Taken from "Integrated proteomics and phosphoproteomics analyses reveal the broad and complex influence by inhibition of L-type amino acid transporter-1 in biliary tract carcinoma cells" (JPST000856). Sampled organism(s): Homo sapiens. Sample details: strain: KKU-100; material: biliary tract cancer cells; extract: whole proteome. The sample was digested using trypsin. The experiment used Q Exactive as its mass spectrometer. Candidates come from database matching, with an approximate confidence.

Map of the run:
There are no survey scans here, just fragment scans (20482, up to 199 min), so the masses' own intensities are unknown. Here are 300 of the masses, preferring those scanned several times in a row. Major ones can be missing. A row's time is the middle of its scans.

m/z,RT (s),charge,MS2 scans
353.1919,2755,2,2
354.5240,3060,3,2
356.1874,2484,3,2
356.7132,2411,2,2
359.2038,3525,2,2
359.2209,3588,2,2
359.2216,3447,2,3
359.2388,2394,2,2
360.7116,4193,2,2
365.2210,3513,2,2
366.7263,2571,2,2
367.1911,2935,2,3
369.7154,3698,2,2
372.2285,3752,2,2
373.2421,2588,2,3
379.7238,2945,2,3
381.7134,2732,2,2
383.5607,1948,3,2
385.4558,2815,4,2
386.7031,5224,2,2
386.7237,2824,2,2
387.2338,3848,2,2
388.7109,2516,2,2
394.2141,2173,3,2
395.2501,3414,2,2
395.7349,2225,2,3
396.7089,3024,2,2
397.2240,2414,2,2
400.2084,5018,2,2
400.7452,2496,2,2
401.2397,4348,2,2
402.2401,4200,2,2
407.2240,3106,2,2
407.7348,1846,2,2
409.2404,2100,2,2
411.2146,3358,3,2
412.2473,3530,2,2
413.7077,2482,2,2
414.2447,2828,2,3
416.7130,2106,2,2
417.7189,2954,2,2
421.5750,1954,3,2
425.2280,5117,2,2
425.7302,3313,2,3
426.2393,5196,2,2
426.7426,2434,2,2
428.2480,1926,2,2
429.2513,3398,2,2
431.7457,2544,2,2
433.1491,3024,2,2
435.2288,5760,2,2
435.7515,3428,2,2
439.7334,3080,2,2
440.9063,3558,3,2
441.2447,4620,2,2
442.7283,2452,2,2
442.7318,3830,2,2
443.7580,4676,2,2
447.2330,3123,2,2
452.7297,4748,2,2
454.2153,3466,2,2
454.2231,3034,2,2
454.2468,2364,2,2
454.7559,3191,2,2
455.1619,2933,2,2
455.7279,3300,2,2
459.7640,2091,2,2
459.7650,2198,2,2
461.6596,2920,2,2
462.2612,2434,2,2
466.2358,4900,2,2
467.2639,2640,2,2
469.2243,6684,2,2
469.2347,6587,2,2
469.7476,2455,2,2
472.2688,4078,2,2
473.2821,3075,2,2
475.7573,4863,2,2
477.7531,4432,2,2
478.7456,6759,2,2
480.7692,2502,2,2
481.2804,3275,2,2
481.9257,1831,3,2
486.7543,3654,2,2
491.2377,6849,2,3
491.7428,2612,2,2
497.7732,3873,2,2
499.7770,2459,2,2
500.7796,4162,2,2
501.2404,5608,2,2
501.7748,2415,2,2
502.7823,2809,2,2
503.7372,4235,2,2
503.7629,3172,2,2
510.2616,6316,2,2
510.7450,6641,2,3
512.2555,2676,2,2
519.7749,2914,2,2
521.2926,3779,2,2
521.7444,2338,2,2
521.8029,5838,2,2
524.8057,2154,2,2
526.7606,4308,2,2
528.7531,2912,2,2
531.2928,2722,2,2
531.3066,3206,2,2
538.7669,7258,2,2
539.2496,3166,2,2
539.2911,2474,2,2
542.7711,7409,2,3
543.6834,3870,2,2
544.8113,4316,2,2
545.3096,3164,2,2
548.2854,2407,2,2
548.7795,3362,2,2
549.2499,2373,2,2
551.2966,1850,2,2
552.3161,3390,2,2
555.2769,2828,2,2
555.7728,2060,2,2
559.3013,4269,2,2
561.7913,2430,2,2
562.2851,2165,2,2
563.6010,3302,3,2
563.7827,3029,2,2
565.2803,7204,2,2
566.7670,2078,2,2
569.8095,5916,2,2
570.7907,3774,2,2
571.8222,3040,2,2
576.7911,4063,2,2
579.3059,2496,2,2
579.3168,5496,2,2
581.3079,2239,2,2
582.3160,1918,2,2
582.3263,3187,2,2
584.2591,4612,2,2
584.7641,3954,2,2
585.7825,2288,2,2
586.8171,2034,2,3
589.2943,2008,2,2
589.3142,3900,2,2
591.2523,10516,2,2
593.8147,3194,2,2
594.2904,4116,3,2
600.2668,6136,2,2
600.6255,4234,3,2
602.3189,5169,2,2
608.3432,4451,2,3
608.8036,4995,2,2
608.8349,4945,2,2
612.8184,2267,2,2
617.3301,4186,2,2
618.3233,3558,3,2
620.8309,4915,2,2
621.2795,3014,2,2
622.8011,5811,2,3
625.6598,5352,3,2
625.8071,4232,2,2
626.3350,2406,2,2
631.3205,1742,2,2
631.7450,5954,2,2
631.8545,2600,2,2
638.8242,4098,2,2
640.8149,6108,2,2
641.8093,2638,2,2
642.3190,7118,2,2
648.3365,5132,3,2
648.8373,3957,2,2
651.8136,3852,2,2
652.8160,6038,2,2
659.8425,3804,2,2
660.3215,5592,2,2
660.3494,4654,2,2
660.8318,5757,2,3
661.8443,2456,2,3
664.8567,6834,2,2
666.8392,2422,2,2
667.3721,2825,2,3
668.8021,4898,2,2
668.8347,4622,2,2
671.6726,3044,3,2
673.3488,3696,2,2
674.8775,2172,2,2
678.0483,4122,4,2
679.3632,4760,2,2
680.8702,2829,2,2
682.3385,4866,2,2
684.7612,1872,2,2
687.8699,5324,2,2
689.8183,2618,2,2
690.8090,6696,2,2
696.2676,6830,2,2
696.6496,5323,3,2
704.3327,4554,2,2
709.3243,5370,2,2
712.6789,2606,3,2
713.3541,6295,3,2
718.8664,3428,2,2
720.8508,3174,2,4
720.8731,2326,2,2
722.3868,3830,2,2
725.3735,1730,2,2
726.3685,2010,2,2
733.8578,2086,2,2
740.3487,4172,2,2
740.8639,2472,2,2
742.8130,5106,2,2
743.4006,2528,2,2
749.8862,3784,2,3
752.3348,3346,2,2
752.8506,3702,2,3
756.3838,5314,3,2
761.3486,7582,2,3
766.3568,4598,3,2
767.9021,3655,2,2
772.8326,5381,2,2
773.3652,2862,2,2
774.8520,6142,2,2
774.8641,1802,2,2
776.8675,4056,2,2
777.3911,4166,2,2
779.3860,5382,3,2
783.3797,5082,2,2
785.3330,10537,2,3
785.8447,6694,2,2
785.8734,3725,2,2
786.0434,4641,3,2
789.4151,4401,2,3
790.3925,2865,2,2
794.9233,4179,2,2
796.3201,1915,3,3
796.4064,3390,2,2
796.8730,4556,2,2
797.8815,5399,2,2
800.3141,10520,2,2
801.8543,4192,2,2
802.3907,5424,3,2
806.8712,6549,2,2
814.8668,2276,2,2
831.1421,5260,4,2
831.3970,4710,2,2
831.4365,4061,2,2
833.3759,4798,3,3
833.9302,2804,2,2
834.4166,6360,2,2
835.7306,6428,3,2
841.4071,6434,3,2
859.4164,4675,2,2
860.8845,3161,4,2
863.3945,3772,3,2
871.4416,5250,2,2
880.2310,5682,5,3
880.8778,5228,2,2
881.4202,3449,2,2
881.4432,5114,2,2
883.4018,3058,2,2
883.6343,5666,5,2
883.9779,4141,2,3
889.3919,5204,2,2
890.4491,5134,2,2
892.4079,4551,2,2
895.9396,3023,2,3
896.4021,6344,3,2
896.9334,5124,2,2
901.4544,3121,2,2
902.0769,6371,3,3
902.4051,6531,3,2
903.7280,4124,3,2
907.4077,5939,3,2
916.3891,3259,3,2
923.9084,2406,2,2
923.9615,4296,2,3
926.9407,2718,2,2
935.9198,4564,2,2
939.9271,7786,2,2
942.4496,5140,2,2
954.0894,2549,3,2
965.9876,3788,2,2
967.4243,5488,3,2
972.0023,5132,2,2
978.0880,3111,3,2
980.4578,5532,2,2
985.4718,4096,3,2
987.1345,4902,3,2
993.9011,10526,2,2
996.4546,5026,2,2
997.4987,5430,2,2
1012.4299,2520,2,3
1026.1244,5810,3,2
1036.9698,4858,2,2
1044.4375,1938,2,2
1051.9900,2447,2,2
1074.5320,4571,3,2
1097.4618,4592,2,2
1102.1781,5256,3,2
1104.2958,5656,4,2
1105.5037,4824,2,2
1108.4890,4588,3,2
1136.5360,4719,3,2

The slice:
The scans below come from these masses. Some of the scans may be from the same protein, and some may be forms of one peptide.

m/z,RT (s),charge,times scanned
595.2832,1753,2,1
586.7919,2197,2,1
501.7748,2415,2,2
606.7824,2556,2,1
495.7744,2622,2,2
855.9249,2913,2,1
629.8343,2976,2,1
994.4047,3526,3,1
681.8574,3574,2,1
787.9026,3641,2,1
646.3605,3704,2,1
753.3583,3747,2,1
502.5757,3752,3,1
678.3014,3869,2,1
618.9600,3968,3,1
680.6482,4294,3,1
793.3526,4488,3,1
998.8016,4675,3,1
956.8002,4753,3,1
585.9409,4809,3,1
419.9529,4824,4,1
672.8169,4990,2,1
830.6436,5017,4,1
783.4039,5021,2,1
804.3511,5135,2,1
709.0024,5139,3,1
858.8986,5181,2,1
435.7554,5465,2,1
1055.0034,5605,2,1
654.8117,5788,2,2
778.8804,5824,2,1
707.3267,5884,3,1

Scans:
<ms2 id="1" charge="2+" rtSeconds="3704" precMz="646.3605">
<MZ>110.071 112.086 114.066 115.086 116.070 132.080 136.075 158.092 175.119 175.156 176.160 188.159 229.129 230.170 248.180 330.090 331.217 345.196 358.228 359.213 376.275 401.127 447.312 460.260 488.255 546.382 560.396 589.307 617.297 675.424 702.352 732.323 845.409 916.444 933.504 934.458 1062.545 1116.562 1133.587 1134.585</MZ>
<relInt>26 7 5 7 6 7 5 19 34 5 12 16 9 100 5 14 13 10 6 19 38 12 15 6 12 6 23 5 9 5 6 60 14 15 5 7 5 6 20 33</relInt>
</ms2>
Peak identities: 230.170 intact tag; 331.217 a1; 359.213 b1; 376.275 y1; 447.312 y2; 460.260 a2; 488.255 b2; 560.396 y3; 589.307 a3; 617.297 b3; 675.424 y4; 732.323 b4; 845.409 b5; 916.444 b6; 933.504 y6
Hits:
* [TMT6plex]-EEEDLAK[TMT6plex] (99%)
Source protein: Signal transducing adapter molecule 1 (STAM, Q92783)

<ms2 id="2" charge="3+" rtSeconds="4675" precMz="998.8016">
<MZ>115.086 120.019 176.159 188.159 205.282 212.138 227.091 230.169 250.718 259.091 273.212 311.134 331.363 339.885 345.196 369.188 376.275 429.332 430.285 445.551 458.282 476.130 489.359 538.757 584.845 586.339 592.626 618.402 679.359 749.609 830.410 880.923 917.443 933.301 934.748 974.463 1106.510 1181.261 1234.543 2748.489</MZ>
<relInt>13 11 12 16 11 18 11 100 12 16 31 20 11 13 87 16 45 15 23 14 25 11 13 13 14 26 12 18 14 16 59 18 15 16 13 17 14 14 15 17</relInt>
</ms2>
Peak identities: 230.169 intact tag; 259.091 EE internal; 345.196 b1; 369.188 PRN[Deamidated] internal; 376.275 y1; 430.285 a2; 458.282 b2; 489.359 y2; 586.339 b3; 618.402 y3; 830.410 b5; 880.923 y13^2; 917.443 b6; 974.463 b7; 1234.543 b9
Hits:
* [TMT6plex]-DIQEDSGMEPRN[Deamidated]EEEGNSEEIK[TMT6plex] (60%)
* [TMT6plex]-DIQEDSGMEPRNEEEGN[Deamidated]SEEIK[TMT6plex] (25%)
Source protein: CAAX prenyl protease 1 homolog (ZMPSTE24, O75844)

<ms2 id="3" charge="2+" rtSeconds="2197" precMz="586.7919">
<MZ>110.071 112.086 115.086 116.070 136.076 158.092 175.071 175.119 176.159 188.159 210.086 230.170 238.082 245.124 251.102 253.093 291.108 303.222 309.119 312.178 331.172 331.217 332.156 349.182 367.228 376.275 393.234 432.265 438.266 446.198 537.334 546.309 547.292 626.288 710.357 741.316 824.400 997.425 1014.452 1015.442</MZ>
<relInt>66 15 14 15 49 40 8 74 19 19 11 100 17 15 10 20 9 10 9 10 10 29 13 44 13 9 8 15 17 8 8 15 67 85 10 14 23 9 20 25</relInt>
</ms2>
Peak identities: 112.086 imm. R-NH3; 136.076 imm. Y; 158.092 y1-NH3; 175.071 SS internal; 175.119 y1; 230.170 intact tag; 245.124 y2-NH3; 303.222 a1; 331.172 y3-H2O; 331.217 b1; 332.156 y3-NH3; 349.182 y3; 432.265 b2; 446.198 y4-NH3; 547.292 b3; 626.288 y5; 710.357 b4; 741.316 y6; 824.400 b5
Hits:
* [TMT6plex]-TTN[Deamidated]YNSSR (98%)
Source protein: Polyadenylate-binding protein 2 (PABPN1, Q86U42) (or a close relative)

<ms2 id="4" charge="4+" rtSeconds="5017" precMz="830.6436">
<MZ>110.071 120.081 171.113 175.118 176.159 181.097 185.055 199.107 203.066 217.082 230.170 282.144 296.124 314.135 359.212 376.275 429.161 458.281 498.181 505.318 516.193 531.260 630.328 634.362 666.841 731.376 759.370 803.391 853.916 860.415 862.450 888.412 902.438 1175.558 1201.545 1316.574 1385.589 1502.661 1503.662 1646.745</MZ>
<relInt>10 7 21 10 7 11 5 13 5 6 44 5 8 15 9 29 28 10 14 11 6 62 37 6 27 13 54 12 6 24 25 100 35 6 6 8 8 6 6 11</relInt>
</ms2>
Peak identities: 171.113 PT-CO internal; 181.097 PT-H2O internal; 185.055 DS-H2O internal; 199.107 PT internal; 203.066 DS internal; 217.082 TD internal; 230.170 intact tag; 296.124 PTD-H2O internal; 314.135 PTD internal; 359.212 b1; 376.275 y1; 429.161 PTDD internal; 505.318 y2; 516.193 PTDDS internal; 531.260 b3; 630.328 b4; 634.362 y3; 666.841 y10^2; 731.376 a5; 759.370 b5; 803.391 y13^2; 853.916 y14^2; 860.415 a6; 862.450 y5; 888.412 b6; 902.438 y15^2; 1201.545 b9; 1316.574 b10; 1385.589 b11-H2O
Hits:
* [TMT6plex]-EGDVEEPTDDSLPTTGDAGGREPMEEK[TMT6plex] (99%)
Source protein: General transcription factor 3C polypeptide 4 (GTF3C4, Q9UKN8)

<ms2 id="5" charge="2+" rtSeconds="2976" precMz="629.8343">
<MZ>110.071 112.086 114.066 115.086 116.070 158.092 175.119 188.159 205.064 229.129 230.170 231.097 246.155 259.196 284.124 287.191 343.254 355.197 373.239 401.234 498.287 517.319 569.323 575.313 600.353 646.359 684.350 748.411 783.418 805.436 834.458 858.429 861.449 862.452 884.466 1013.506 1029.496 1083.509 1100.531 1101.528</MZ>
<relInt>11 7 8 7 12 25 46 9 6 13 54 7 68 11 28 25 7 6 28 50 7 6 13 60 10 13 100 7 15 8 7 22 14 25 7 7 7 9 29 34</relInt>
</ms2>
Peak identities: 112.086 imm. R-NH3; 158.092 y1-NH3; 175.119 y1; 229.129 y2-NH3; 230.170 intact tag; 231.097 TE internal; 246.155 y2; 259.196 a1; 284.124 PAD internal; 287.191 b1; 373.239 a2; 401.234 b2; 498.287 b3; 569.323 b4; 575.313 y5; 684.350 b5; 783.418 b6; 858.429 y8; 884.466 b7; 1013.506 b8
Hits:
* [TMT6plex]-GNPADVTEAR (99%)
Source protein: Phospholipid phosphatase 2 (PLPP2, O43688)

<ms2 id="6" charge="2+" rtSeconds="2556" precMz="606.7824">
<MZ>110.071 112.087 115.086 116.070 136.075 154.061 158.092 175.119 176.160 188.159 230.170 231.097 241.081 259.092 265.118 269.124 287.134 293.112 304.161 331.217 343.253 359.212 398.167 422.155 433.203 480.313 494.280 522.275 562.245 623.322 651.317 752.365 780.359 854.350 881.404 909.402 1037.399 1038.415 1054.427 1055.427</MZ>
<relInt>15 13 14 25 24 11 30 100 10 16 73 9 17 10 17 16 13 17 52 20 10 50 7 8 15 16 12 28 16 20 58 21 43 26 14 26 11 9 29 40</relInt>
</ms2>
Peak identities: 112.087 imm. R-NH3; 136.075 imm. Y; 158.092 y1-NH3; 175.119 y1; 230.170 intact tag; 231.097 EE-CO internal; 241.081 EE-H2O internal; 259.092 EE internal; 265.118 YE-CO internal; 287.134 y2-NH3; 293.112 YE internal; 304.161 y2; 331.217 a1; 359.212 b1; 422.155 YEE internal; 433.203 y3; 494.280 a2; 522.275 b2; 562.245 y4; 623.322 a3; 651.317 b3; 752.365 a4; 780.359 b4; 854.350 y6; 881.404 a5; 909.402 b5
Hits:
* [TMT6plex]-EYEEEER (99%)
Source protein: Hsp90 co-chaperone Cdc37 (CDC37, Q16543)

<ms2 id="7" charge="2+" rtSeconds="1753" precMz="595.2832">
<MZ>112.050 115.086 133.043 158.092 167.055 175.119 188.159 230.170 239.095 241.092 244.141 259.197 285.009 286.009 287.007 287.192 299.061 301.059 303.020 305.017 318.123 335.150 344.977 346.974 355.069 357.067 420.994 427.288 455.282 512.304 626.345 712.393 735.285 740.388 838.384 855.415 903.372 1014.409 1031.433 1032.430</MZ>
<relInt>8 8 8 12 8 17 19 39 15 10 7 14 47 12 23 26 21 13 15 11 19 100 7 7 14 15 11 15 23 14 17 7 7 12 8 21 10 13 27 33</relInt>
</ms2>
Peak identities: 133.043 imm. C(cam); 158.092 y1-NH3; 175.119 y1; 230.170 intact tag; 259.197 a1; 287.192 b1; 318.123 y2-NH3; 335.150 y2; 427.288 a3; 455.282 b3; 512.304 b4; 626.345 b5; 712.393 a6; 735.285 y6; 740.388 b6; 838.384 b7-NH3; 855.415 b7; 903.372 y8
Hits:
* [TMT6plex]-GPAGNNDC[Carbamidomethyl]R (99%)
Source protein: Serine/arginine-rich splicing factor 1 (SRSF1, Q07955)

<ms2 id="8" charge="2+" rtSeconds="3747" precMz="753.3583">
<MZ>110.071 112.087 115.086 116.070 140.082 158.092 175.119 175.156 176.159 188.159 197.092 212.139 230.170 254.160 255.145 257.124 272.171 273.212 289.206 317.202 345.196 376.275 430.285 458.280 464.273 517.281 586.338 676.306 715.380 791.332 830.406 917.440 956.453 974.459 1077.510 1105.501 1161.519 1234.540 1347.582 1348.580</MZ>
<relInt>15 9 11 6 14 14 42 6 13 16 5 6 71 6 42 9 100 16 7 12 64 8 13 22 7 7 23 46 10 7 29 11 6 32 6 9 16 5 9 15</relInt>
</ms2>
Peak identities: 112.087 imm. R-NH3; 158.092 y1-NH3; 175.119 y1; 230.170 intact tag; 254.160 y2-H2O; 255.145 y2-NH3; 272.171 y2; 317.202 a1; 345.196 b1; 430.285 a2; 458.280 b2; 586.338 b3; 676.306 y6; 715.380 b4; 791.332 y7; 830.406 b5; 917.440 b6; 956.453 b7-H2O; 974.459 b7; 1077.510 a8; 1105.501 b8; 1161.519 y10; 1234.540 b9
Hits:
* [TMT6plex]-DIQEDSGMEPR (99%)
Source protein: CAAX prenyl protease 1 homolog (ZMPSTE24, O75844)

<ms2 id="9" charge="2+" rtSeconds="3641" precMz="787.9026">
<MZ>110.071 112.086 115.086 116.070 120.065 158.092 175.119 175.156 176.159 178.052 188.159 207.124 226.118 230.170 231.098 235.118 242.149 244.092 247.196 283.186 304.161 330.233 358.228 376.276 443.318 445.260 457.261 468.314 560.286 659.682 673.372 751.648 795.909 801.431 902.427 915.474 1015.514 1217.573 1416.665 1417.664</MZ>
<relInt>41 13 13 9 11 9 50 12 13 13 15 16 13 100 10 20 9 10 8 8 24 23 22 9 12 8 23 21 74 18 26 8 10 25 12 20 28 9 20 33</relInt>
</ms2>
Peak identities: 112.086 imm. R-NH3; 158.092 y1-NH3; 175.119 y1; 230.170 intact tag; 242.149 IQ internal; 244.092 NE internal; 304.161 y2; 330.233 a1; 358.228 b1; 445.260 b2; 560.286 b3; 673.372 b4; 801.431 b5; 902.427 y7; 915.474 b6; 1015.514 y8; 1217.573 y10
Hits:
* [TMT6plex]-QSDIQNLNEER (99%)
Source protein: GATOR2 complex protein MIOS (MIOS, Q9NXC5)

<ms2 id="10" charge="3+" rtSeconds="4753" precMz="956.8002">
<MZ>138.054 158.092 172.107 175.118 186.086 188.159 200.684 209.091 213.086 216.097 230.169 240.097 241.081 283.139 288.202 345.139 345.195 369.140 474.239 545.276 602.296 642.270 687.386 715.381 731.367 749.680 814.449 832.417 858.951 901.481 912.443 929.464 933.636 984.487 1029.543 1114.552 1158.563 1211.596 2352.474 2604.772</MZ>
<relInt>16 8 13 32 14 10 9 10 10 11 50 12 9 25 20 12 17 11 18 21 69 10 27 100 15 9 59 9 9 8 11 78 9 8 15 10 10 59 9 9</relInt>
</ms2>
Peak identities: 158.092 y1-NH3; 175.118 y1; 186.086 QG internal; 216.097 SQ internal; 230.169 intact tag; 283.139 GQP internal; 288.202 y2; 345.139 SQE internal; 345.195 b1; 474.239 b2; 545.276 b3; 602.296 b4; 642.270 PTGQEE internal; 687.386 a5; 715.381 b5; 731.367 y6; 814.449 b6; 832.417 y7; 901.481 b7; 912.443 y8-NH3; 929.464 y8; 1029.543 b8; 1114.552 y10; 1211.596 y11
Hits:
* [TMT6plex]-DEAGIVSQEEQGGQPGQPTGQEELR (99%)
Source protein: WD repeat-containing protein 81 (WDR81, Q562E7)

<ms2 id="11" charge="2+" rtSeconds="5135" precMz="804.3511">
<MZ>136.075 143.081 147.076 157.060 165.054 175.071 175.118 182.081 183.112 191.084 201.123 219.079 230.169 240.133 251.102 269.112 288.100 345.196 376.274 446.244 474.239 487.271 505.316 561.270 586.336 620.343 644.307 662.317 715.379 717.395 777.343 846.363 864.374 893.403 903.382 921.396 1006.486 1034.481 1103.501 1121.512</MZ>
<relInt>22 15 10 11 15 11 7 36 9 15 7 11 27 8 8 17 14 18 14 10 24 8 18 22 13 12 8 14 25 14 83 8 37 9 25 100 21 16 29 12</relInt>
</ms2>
Peak identities: 136.075 imm. Y; 147.076 SS-CO internal; 157.060 SS-H2O internal; 175.071 SS internal; 182.081 y1; 183.112 LS-H2O internal; 191.084 SM-CO internal; 201.123 LS internal; 219.079 SM internal; 230.169 intact tag; 251.102 y2-H2O; 269.112 y2; 345.196 b1; 446.244 a2; 474.239 b2; 561.270 b3; 644.307 b4-H2O; 662.317 b4; 777.343 b5; 846.363 b6-H2O; 864.374 b6; 893.403 a7; 903.382 b7-H2O; 921.396 b7; 1006.486 a8; 1034.481 b8; 1103.501 b9-H2O; 1121.512 b9
Hits:
* [TMT6plex]-DESTDSGLSMSSY (99%)
Source protein: Transcriptional coactivator YAP1 (YAP1, P46937)

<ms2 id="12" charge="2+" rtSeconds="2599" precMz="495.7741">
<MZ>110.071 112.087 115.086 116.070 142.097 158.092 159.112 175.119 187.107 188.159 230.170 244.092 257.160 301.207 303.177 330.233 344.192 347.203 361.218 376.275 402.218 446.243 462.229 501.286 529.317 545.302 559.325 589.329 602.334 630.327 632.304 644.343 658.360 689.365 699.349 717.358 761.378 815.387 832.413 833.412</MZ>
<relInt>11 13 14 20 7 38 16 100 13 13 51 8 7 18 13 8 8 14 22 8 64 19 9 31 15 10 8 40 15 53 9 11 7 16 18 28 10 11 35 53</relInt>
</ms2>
Peak identities: 112.087 imm. R-NH3; 158.092 y1-NH3; 159.112 SV-CO internal; 175.119 y1; 187.107 SV internal; 230.170 intact tag; 257.160 y2-NH3; 344.192 y3-NH3; 361.218 y3; 402.218 b2; 501.286 b3; 589.329 y5; 602.334 a4; 630.327 b4; 689.365 a5; 699.349 b5-H2O; 717.358 b5
Hits:
* [TMT6plex]-GDVESVR (70%)
* other (30%)
Source protein: ATP-dependent RNA helicase DHX33 (DHX33, Q9H6R0), if the peptide is right

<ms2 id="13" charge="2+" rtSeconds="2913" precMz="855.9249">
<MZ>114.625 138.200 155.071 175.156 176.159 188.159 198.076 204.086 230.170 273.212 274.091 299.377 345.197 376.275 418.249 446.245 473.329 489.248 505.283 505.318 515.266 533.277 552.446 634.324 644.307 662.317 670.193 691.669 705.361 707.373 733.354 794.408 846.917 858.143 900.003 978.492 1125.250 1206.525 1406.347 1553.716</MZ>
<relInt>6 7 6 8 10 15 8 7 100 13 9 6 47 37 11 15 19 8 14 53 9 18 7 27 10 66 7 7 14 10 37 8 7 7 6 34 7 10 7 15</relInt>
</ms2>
Peak identities: 230.170 intact tag; 345.197 b1; 376.275 y1; 418.249 a2; 446.245 b2; 505.283 a3; 505.318 y2; 515.266 b3-H2O; 533.277 b3; 634.324 a4; 644.307 b4-H2O; 662.317 b4; 705.361 a5; 707.373 y4; 733.354 b5; 794.408 y5; 846.917 parent-H2O^2; 978.492 y7; 1206.525 b10
Hits:
* [TMT6plex]-DTSEAPSSSDEK[TMT6plex] (99%)
Source protein: E3 ubiquitin-protein ligase TRIM33 (TRIM33, Q9UPN9)

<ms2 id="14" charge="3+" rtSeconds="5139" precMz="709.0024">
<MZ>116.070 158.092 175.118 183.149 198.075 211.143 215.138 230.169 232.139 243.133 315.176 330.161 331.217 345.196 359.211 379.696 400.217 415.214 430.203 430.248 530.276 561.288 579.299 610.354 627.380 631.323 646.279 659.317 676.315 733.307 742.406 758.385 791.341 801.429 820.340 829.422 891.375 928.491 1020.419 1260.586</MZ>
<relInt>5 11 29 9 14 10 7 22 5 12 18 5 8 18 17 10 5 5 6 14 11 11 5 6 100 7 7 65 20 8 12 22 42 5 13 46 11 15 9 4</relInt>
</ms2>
Peak identities: 158.092 y1-NH3; 175.118 y1; 230.169 intact tag; 232.139 y2; 315.176 y3-CH4SO; 345.196 b1; 430.203 y4-CH4SO; 530.276 b3; 631.323 a4; 646.279 y6-CH4SO; 659.317 b4; 733.307 y7-CH4SO; 758.385 b5; 801.429 a6; 820.340 y8-CH4SO; 829.422 b6; 891.375 y9-CH4SO; 928.491 b7; 1020.419 y10-CH4SO
Hits:
* [TMT6plex]-N[Deamidated]GQEVAVLEASSSEDM[Oxidation]GR (90%)
Source protein: Actin filament-associated protein 1 (AFAP1, Q8N556)

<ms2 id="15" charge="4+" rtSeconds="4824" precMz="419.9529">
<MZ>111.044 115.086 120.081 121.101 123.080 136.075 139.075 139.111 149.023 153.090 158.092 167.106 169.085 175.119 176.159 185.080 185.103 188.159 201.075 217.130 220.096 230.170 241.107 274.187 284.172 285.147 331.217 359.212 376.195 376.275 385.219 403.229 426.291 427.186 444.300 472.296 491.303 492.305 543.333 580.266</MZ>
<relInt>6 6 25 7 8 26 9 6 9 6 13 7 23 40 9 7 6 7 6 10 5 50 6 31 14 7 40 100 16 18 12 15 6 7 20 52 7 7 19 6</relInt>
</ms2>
Peak identities: nothing assigned
Hits: no reliable match

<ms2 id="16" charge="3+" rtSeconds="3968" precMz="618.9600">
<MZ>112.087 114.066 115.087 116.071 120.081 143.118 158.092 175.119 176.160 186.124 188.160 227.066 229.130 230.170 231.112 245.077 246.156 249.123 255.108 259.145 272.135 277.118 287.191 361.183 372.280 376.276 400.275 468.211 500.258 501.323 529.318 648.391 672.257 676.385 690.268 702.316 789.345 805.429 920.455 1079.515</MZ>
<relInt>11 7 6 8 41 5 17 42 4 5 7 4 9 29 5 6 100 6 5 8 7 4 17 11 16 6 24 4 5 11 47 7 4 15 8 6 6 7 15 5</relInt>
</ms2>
Peak identities: 112.087 imm. R-NH3; 120.081 imm. F; 158.092 y1-NH3; 175.119 y1; 227.066 ED-H2O internal; 229.130 y2-NH3; 230.170 intact tag; 245.077 ED internal; 246.156 y2; 249.123 EF-CO internal; 259.145 y4^2; 272.135 DR internal; 277.118 EF internal; 287.191 b1; 361.183 y3; 372.280 a2; 400.275 b2; 468.211 y8^2; 500.258 y4-NH3; 501.323 a3; 529.318 b3; 648.391 a4; 676.385 b4; 702.316 y6-NH3; 789.345 y7-NH3; 805.429 b5; 920.455 b6
Hits:
* [TMT6plex]-GIEFEDESSDRDAR (99%)
Source protein: Soluble lamin-associated protein of 75 kDa (FAM169A, Q9Y6X4)

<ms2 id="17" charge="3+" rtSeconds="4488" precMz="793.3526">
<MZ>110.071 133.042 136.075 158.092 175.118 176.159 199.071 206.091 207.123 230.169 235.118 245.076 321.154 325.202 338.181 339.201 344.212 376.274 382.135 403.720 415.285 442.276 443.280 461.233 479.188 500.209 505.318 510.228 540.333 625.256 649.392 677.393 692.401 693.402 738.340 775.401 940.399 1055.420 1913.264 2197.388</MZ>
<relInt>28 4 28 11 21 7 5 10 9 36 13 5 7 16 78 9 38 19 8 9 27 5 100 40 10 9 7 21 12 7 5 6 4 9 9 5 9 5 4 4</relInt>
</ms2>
Peak identities: 110.071 imm. H; 133.042 imm. C(cam); 136.075 imm. Y; 158.092 y1-NH3; 175.118 y1; 207.123 PH-CO internal; 230.169 intact tag; 235.118 PH internal; 245.076 ED internal; 321.154 y2-NH3; 338.181 y2; 339.201 b4^2; 344.212 b1; 382.135 HED internal; 403.720 b5^2; 415.285 a2; 443.280 b2; 461.233 b6^2; 479.188 PHED internal; 510.228 y4; 540.333 b3; 625.256 y5; 649.392 a4; 677.393 b4; 738.340 y6; 940.399 y8; 1055.420 y9
Hits:
* [TMT6plex]-NVPHEDIC[Carbamidomethyl]EDSDIDGDYR (99%)
Source protein: Importin subunit alpha-3 (KPNA4, O00629)

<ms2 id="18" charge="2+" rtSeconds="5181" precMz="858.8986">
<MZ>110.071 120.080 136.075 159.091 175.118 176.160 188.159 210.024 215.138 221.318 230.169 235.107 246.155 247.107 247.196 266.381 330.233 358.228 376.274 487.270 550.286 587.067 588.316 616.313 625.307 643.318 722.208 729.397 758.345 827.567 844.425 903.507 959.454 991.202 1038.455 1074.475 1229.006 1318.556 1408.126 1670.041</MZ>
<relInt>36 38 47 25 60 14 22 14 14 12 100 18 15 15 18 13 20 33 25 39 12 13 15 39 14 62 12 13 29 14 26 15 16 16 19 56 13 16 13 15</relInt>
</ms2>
Peak identities: 120.080 imm. F; 136.075 imm. Y; 175.118 y1; 230.169 intact tag; 235.107 FS internal; 246.155 y2; 330.233 a1; 358.228 b1; 487.270 b2; 588.316 a3; 616.313 b3; 625.307 y5-H2O; 643.318 y5; 729.397 b4; 758.345 y6; 844.425 b5; 959.454 b6; 1074.475 b7
Hits:
* [TMT6plex]-QEELDDDFSYAR (99%)
Source protein: Gamma-tubulin complex component 6 (TUBGCP6, Q96RT7)

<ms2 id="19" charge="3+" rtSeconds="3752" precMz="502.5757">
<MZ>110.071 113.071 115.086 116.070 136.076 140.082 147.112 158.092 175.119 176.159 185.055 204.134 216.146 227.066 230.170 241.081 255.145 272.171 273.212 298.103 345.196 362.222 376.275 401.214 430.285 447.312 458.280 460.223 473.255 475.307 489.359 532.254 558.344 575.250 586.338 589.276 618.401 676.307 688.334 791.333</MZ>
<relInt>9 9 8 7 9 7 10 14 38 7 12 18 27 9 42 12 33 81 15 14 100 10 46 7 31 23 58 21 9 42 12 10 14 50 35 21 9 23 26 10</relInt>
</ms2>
Same neutral mass as scan 8, at another charge and at about the same time. The peaks in common include that scan's b1, b2, b3, y1, y2, y6 and y7.
Peak identities: 158.092 y1-NH3; 175.119 y1; 230.170 intact tag; 255.145 y2-NH3; 272.171 y2; 345.196 b1; 401.214 y3; 430.285 a2; 458.280 b2; 532.254 y4; 558.344 a3; 586.338 b3; 589.276 y5; 676.307 y6; 791.333 y7
Hits:
* [TMT6plex]-DIQEDSGMEPR (99%)
Source protein: CAAX prenyl protease 1 homolog (ZMPSTE24, O75844)

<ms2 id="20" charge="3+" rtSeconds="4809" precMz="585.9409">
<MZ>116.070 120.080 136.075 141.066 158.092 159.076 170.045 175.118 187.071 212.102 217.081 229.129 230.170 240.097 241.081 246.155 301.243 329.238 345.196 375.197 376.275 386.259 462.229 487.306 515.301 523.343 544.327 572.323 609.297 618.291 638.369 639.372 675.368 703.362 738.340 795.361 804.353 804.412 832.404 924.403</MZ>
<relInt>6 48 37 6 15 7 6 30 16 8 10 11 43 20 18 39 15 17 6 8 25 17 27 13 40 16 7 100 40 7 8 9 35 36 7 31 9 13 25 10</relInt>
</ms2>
Peak identities: 120.080 imm. F; 158.092 y1-NH3; 159.076 GE-CO internal; 175.118 y1; 187.071 GE internal; 217.081 SE internal; 229.129 y2-NH3; 230.170 intact tag; 246.155 y2; 301.243 a1; 329.238 b1; 375.197 y3; 386.259 b2; 462.229 y4; 487.306 a3; 515.301 b3; 544.327 a4; 572.323 b4; 609.297 y5; 675.368 a5; 703.362 b5; 738.340 y6; 795.361 y7; 804.412 a6; 832.404 b6; 924.403 y8
Hits:
* [TMT6plex]-VGEGMEEGEFSEAR (99%)
Source protein: Tubulin alpha-1A chain (TUBA1A, Q71U36) (or a close relative)

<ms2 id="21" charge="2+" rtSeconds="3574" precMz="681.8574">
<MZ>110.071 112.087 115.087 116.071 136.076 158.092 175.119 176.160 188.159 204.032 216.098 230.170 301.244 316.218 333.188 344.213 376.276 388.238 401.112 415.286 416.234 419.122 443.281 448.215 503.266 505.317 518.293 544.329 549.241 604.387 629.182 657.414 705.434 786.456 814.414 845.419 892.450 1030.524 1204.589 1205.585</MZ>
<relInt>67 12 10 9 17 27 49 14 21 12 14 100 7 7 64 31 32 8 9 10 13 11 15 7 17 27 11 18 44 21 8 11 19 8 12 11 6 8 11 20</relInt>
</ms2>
Peak identities: 112.087 imm. R-NH3; 158.092 y1-NH3; 175.119 y1; 230.170 intact tag; 316.218 a1; 333.188 y3; 344.213 b1; 415.286 a2; 443.281 b2; 448.215 y4; 544.329 b3; 657.414 b4; 786.456 b5; 1030.524 b7
Hits:
* [TMT6plex]-NVTLEEDGTR (99%)
Source protein: Neuralized-like protein 4 (NEURL4, Q96JN8)

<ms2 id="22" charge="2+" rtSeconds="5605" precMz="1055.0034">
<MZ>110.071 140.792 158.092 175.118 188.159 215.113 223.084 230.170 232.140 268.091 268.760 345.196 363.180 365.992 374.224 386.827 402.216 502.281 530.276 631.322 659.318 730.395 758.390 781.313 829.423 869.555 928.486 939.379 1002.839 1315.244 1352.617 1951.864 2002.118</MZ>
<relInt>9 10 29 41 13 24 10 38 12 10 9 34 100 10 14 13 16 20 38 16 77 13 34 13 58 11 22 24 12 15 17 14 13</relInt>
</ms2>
Against scan 14, the neutral mass is about 15.99 Da lighter. Shared peaks include scan 14's b1, b3, b4, b5, b6, b7, y1 and y2.
Peak identities: 158.092 y1-NH3; 175.118 y1; 215.113 y2-NH3; 230.170 intact tag; 232.140 y2; 345.196 b1; 363.180 y3; 374.224 a2; 402.216 b2; 502.281 a3; 530.276 b3; 631.322 a4; 659.318 b4; 730.395 a5; 758.390 b5; 781.313 y7; 829.423 b6; 928.486 b7; 939.379 y9
Hits:
* [TMT6plex]-N[Deamidated]GQEVAVLEASSSEDMGR (99%)
Source protein: Actin filament-associated protein 1 (AFAP1, Q8N556)

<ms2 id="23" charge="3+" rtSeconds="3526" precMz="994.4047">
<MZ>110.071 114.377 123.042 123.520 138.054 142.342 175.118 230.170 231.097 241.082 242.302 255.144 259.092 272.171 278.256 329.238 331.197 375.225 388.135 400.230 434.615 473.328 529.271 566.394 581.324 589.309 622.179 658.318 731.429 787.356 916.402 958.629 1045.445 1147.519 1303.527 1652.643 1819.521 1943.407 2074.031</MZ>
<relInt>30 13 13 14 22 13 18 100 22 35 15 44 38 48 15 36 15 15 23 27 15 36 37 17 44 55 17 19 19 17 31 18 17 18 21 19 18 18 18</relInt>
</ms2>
Peak identities: 110.071 imm. H; 175.118 y1; 230.170 intact tag; 255.144 y2-NH3; 272.171 y2; 329.238 b1; 388.135 EEE internal; 400.230 y3; 529.271 y4; 581.324 b3; 658.318 y5; 787.356 y6; 916.402 y7; 1045.445 y8; 1303.527 y10
Hits:
* [TMT6plex]-VHDRS[Phospho]EEEEEEEEEEEEEQPR (99%)
Source protein: DDB1- and CUL4-associated factor 8 (DCAF8, Q5TAQ9)

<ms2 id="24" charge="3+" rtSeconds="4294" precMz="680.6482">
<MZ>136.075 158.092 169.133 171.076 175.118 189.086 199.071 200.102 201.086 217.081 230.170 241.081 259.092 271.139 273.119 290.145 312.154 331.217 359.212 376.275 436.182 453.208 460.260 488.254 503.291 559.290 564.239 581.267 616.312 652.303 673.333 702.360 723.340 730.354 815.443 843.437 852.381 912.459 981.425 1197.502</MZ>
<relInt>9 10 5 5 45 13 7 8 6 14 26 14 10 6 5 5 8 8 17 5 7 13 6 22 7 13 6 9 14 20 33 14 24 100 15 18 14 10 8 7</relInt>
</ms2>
Peak identities: 136.075 imm. Y; 158.092 y1-NH3; 175.118 y1; 189.086 SE-CO internal; 199.071 SE-H2O internal; 200.102 AQ internal; 201.086 EA internal; 217.081 SE internal; 230.170 intact tag; 241.081 EE-H2O internal; 259.092 EE internal; 271.139 AAQ internal; 273.119 y2-NH3; 290.145 y2; 331.217 a1; 359.212 b1; 436.182 y3-NH3; 453.208 y3; 460.260 a2; 488.254 b2; 559.290 b3; 564.239 y4-NH3; 581.267 y4; 616.312 b4; 652.303 y5; 673.333 b5; 702.360 a6; 723.340 y6; 730.354 b6; 815.443 a7; 843.437 b7; 852.381 y7; 912.459 b8-H2O; 981.425 y8; 1197.502 y10
Hits:
* [TMT6plex]-EEAGGGISEEEAAQYDR (99%)
Source protein: SUMO-activating enzyme subunit 1 (SAE1, Q9UBE0)

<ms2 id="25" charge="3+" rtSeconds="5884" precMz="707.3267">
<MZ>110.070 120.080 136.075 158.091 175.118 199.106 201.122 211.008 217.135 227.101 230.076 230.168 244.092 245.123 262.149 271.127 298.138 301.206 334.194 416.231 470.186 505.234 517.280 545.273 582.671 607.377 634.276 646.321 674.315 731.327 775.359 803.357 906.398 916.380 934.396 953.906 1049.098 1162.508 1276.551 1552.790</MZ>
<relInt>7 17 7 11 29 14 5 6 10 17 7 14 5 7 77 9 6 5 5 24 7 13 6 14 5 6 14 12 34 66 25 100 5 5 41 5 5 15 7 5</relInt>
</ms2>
Peak identities: 158.091 y1-NH3; 175.118 y1; 199.106 PE-CO internal; 227.101 PE internal; 230.076 DN internal; 230.168 intact tag; 244.092 AGD internal; 245.123 y2-NH3; 262.149 y2; 298.138 PEA internal; 301.206 b1; 416.231 b2; 470.186 PEAGD internal; 505.234 y5; 517.280 a3; 545.273 b3; 634.276 y6; 646.321 a4; 674.315 b4; 731.327 y7; 775.359 a5; 803.357 b5; 906.398 a6; 916.380 b6-H2O; 934.396 b6; 1162.508 b8; 1276.551 b9
Hits:
* [TMT6plex]-ADEEEMLDNLPEAGDSR (99%)
Source protein: Ubiquitin-conjugating enzyme E2 T (UBE2T, Q9NPD8)

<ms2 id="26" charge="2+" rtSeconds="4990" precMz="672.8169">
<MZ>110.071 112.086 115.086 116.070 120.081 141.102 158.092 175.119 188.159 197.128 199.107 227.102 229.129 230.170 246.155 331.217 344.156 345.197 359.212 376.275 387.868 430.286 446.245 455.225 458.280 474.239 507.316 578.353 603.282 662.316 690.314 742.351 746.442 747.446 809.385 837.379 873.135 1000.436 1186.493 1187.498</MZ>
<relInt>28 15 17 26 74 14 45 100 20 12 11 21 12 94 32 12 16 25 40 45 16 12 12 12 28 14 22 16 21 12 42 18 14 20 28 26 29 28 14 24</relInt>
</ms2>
Peak identities: 112.086 imm. R-NH3; 120.081 imm. F; 158.092 y1-NH3; 175.119 y1; 230.170 intact tag; 344.156 y3-NH3; 345.197 b1; 446.245 a2; 474.239 b2; 603.282 b3; 662.316 a4; 690.314 b4; 742.351 y6; 809.385 a5; 837.379 b5; 1000.436 y8
Hits:
* [TMT6plex]-DEESFFGER (99%)
Source protein: Alpha-ketoglutarate-dependent dioxygenase alkB homolog 7, mitochondrial (ALKBH7, Q9BT30)

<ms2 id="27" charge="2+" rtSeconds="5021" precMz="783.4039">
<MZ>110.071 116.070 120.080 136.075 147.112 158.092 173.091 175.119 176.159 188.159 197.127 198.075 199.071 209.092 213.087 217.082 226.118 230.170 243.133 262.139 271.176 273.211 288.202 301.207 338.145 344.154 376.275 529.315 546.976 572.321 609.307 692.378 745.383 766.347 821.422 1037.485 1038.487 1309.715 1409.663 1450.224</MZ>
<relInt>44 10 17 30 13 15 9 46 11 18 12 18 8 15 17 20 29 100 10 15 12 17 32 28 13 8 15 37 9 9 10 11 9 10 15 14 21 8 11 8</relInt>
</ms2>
Peak identities: 136.075 imm. Y; 158.092 y1-NH3; 175.119 y1; 230.170 intact tag; 271.176 y2-NH3; 273.211 a1; 288.202 y2; 301.207 b1; 529.315 b3; 692.378 b4; 745.383 y6; 821.422 b5; 1037.485 y8
Hits:
* [TMT6plex]-ALDYEQEAELR (99%)
Source protein: Protocadherin beta-14 (PCDHB14, Q9Y5E9)

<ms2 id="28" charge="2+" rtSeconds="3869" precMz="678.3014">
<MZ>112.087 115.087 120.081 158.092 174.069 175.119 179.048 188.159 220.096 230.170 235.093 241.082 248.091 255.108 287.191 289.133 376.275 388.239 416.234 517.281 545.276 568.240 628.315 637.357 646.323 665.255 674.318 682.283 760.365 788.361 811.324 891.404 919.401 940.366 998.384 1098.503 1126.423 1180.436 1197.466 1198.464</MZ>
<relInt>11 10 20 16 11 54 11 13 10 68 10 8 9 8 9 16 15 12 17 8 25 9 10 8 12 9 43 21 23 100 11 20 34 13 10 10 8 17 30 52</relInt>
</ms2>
Peak identities: 112.087 imm. R-NH3; 158.092 y1-NH3; 175.119 y1; 230.170 intact tag; 287.191 b1; 289.133 y2-NH3; 388.239 a2; 416.234 b2; 517.281 a3; 545.276 b3; 568.240 y4; 646.323 a4; 665.255 y5-NH3; 674.318 b4; 682.283 y5; 760.365 a5; 788.361 b5; 811.324 y6; 891.404 a6; 919.401 b6; 940.366 y7
Hits:
* [TMT6plex]-GEEENMMMR (99%)
Source protein: Probable ATP-dependent RNA helicase DDX20 (DDX20, Q9UHI6)

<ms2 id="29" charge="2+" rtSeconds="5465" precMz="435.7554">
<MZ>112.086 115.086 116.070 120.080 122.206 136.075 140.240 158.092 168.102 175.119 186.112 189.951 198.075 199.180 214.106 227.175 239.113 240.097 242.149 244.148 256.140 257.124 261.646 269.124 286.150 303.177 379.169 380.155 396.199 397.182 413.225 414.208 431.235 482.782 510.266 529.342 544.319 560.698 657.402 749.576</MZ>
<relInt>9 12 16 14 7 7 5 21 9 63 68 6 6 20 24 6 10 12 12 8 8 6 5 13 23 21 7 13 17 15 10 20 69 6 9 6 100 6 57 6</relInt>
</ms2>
Peak identities: nothing assigned
Hits: not identified

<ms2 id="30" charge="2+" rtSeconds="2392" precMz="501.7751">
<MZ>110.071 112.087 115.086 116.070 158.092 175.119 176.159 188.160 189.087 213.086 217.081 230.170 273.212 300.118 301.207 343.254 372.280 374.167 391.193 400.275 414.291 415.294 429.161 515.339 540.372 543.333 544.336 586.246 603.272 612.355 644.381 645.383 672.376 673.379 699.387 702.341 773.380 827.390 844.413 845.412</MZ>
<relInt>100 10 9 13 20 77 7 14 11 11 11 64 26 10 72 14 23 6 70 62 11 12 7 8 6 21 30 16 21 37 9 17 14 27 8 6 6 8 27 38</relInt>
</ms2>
Peak identities: 112.087 imm. R-NH3; 158.092 y1-NH3; 175.119 y1; 189.087 SE-CO internal; 213.086 PD internal; 217.081 SE internal; 230.170 intact tag; 273.212 a1; 300.118 PDS internal; 301.207 b1; 372.280 a2; 374.167 y3-NH3; 391.193 y3; 400.275 b2; 429.161 PDSE internal; 586.246 y5-NH3; 603.272 y5; 612.355 b4; 699.387 b5; 702.341 y6
Hits:
* [TMT6plex]-AVPDSER (99%)
Source protein: Serine/threonine-protein phosphatase 6 catalytic subunit (PPP6C, O00743)

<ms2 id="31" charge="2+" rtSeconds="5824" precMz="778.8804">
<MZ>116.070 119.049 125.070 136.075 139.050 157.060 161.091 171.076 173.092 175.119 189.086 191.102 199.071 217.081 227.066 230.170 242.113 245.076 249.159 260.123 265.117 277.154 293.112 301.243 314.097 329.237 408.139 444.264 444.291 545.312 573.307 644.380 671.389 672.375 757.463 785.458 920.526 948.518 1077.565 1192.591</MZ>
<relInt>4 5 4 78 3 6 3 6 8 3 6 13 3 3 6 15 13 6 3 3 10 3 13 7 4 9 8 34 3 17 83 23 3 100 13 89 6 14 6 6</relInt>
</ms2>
Peak identities: 136.075 imm. Y; 161.091 ST-CO internal; 171.076 ST-H2O internal; 173.092 y2-H2O; 189.086 ST internal; 191.102 y2; 217.081 DE-CO internal; 227.066 DE-H2O internal; 230.170 intact tag; 245.076 DE internal; 249.159 LY-CO internal; 260.123 y3-H2O; 265.117 YE-CO internal; 277.154 LY internal; 293.112 YE internal; 301.243 a1; 329.237 b1; 408.139 YED internal; 444.264 b2; 545.312 a3; 573.307 b3; 644.380 a4; 672.375 b4; 757.463 a5; 785.458 b5; 920.526 a6; 948.518 b6; 1077.565 b7; 1192.591 b8
Hits:
* [TMT6plex]-VDEVLYEDSSTA (99%)
Source protein: 5-formyltetrahydrofolate cyclo-ligase (MTHFS, P49914)

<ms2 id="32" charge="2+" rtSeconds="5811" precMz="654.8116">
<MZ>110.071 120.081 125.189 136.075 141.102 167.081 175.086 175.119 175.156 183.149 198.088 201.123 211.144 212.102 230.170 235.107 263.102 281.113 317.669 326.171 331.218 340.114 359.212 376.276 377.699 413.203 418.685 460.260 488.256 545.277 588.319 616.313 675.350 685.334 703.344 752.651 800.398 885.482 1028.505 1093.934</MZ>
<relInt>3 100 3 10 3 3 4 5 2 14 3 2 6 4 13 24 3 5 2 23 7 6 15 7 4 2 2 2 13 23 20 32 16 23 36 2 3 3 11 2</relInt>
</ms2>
Peak identities: 120.081 imm. F; 183.149 PL-CO internal; 211.144 PL internal; 230.170 intact tag; 263.102 y2-H2O; 281.113 y2; 326.171 PLD internal; 331.218 a1; 359.212 b1; 413.203 SPLD internal; 460.260 a2; 488.256 b2; 545.277 b3; 588.319 a4; 616.313 b4; 675.350 a5; 685.334 b5-H2O; 703.344 b5; 800.398 b6; 1028.505 b8
Hits:
* [TMT6plex]-EEGASPLDFD (99%)
Source protein: Vesicle-fusing ATPase (NSF, P46459)

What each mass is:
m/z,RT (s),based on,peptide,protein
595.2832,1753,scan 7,[TMT6plex]-GPAGNNDC[Carbamidomethyl]R,SRSF1
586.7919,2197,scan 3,[TMT6plex]-TTN[Deamidated]YNSSR,PABPN1 (or a close relative)
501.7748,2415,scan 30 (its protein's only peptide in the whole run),[TMT6plex]-AVPDSER,PPP6C (rests on one peptide)
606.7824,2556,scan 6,[TMT6plex]-EYEEEER,CDC37
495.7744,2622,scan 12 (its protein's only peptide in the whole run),[TMT6plex]-GDVESVR (uncertain),"DHX33, if the peptide is right (rests on one peptide)"
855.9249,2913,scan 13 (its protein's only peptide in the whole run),[TMT6plex]-DTSEAPSSSDEK[TMT6plex],TRIM33 (rests on one peptide)
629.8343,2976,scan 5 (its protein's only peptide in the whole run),[TMT6plex]-GNPADVTEAR,PLPP2 (rests on one peptide)
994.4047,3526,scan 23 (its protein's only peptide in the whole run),[TMT6plex]-VHDRS[Phospho]EEEEEEEEEEEEEQPR,DCAF8 (rests on one peptide)
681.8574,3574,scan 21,[TMT6plex]-NVTLEEDGTR,NEURL4
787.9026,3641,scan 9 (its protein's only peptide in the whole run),[TMT6plex]-QSDIQNLNEER,MIOS (rests on one peptide)
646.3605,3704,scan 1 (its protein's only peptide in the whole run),[TMT6plex]-EEEDLAK[TMT6plex],STAM (rests on one peptide)
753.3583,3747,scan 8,[TMT6plex]-DIQEDSGMEPR,ZMPSTE24
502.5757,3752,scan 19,[TMT6plex]-DIQEDSGMEPR,ZMPSTE24
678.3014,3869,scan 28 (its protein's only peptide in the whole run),[TMT6plex]-GEEENMMMR,DDX20 (rests on one peptide)
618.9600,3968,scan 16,[TMT6plex]-GIEFEDESSDRDAR,FAM169A
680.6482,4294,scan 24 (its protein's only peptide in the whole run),[TMT6plex]-EEAGGGISEEEAAQYDR,SAE1 (rests on one peptide)
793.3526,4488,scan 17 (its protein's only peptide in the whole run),[TMT6plex]-NVPHEDIC[Carbamidomethyl]EDSDIDGDYR,KPNA4 (rests on one peptide)
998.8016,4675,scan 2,[TMT6plex]-DIQEDSGMEPRN[Deamidated]EEEGNSEEIK[TMT6plex] (uncertain),ZMPSTE24
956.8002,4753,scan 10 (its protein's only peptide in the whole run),[TMT6plex]-DEAGIVSQEEQGGQPGQPTGQEELR,WDR81 (rests on one peptide)
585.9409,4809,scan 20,[TMT6plex]-VGEGMEEGEFSEAR,TUBA1A (or a close relative)
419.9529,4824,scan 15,unknown,-
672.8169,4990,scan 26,[TMT6plex]-DEESFFGER,ALKBH7
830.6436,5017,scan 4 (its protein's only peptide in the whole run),[TMT6plex]-EGDVEEPTDDSLPTTGDAGGREPMEEK[TMT6plex],GTF3C4 (rests on one peptide)
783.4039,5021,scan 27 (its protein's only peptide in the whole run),[TMT6plex]-ALDYEQEAELR,PCDHB14 (rests on one peptide)
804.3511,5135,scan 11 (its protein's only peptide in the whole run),[TMT6plex]-DESTDSGLSMSSY,YAP1 (rests on one peptide)
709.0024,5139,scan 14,[TMT6plex]-N[Deamidated]GQEVAVLEASSSEDM[Oxidation]GR,AFAP1
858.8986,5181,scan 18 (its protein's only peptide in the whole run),[TMT6plex]-QEELDDDFSYAR,TUBGCP6 (rests on one peptide)
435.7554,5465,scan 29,unknown,-
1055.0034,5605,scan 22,[TMT6plex]-N[Deamidated]GQEVAVLEASSSEDMGR,AFAP1
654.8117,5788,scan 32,[TMT6plex]-EEGASPLDFD,NSF
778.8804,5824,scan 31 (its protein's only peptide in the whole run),[TMT6plex]-VDEVLYEDSSTA,MTHFS (rests on one peptide)
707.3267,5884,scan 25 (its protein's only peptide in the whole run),[TMT6plex]-ADEEEMLDNLPEAGDSR,UBE2T (rests on one peptide)

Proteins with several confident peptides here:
- Scans 2, 8 and 19: 2 peptides of CAAX prenyl protease 1 homolog (ZMPSTE24, O75844). These scans cover residues 293-314 of its 475 residues.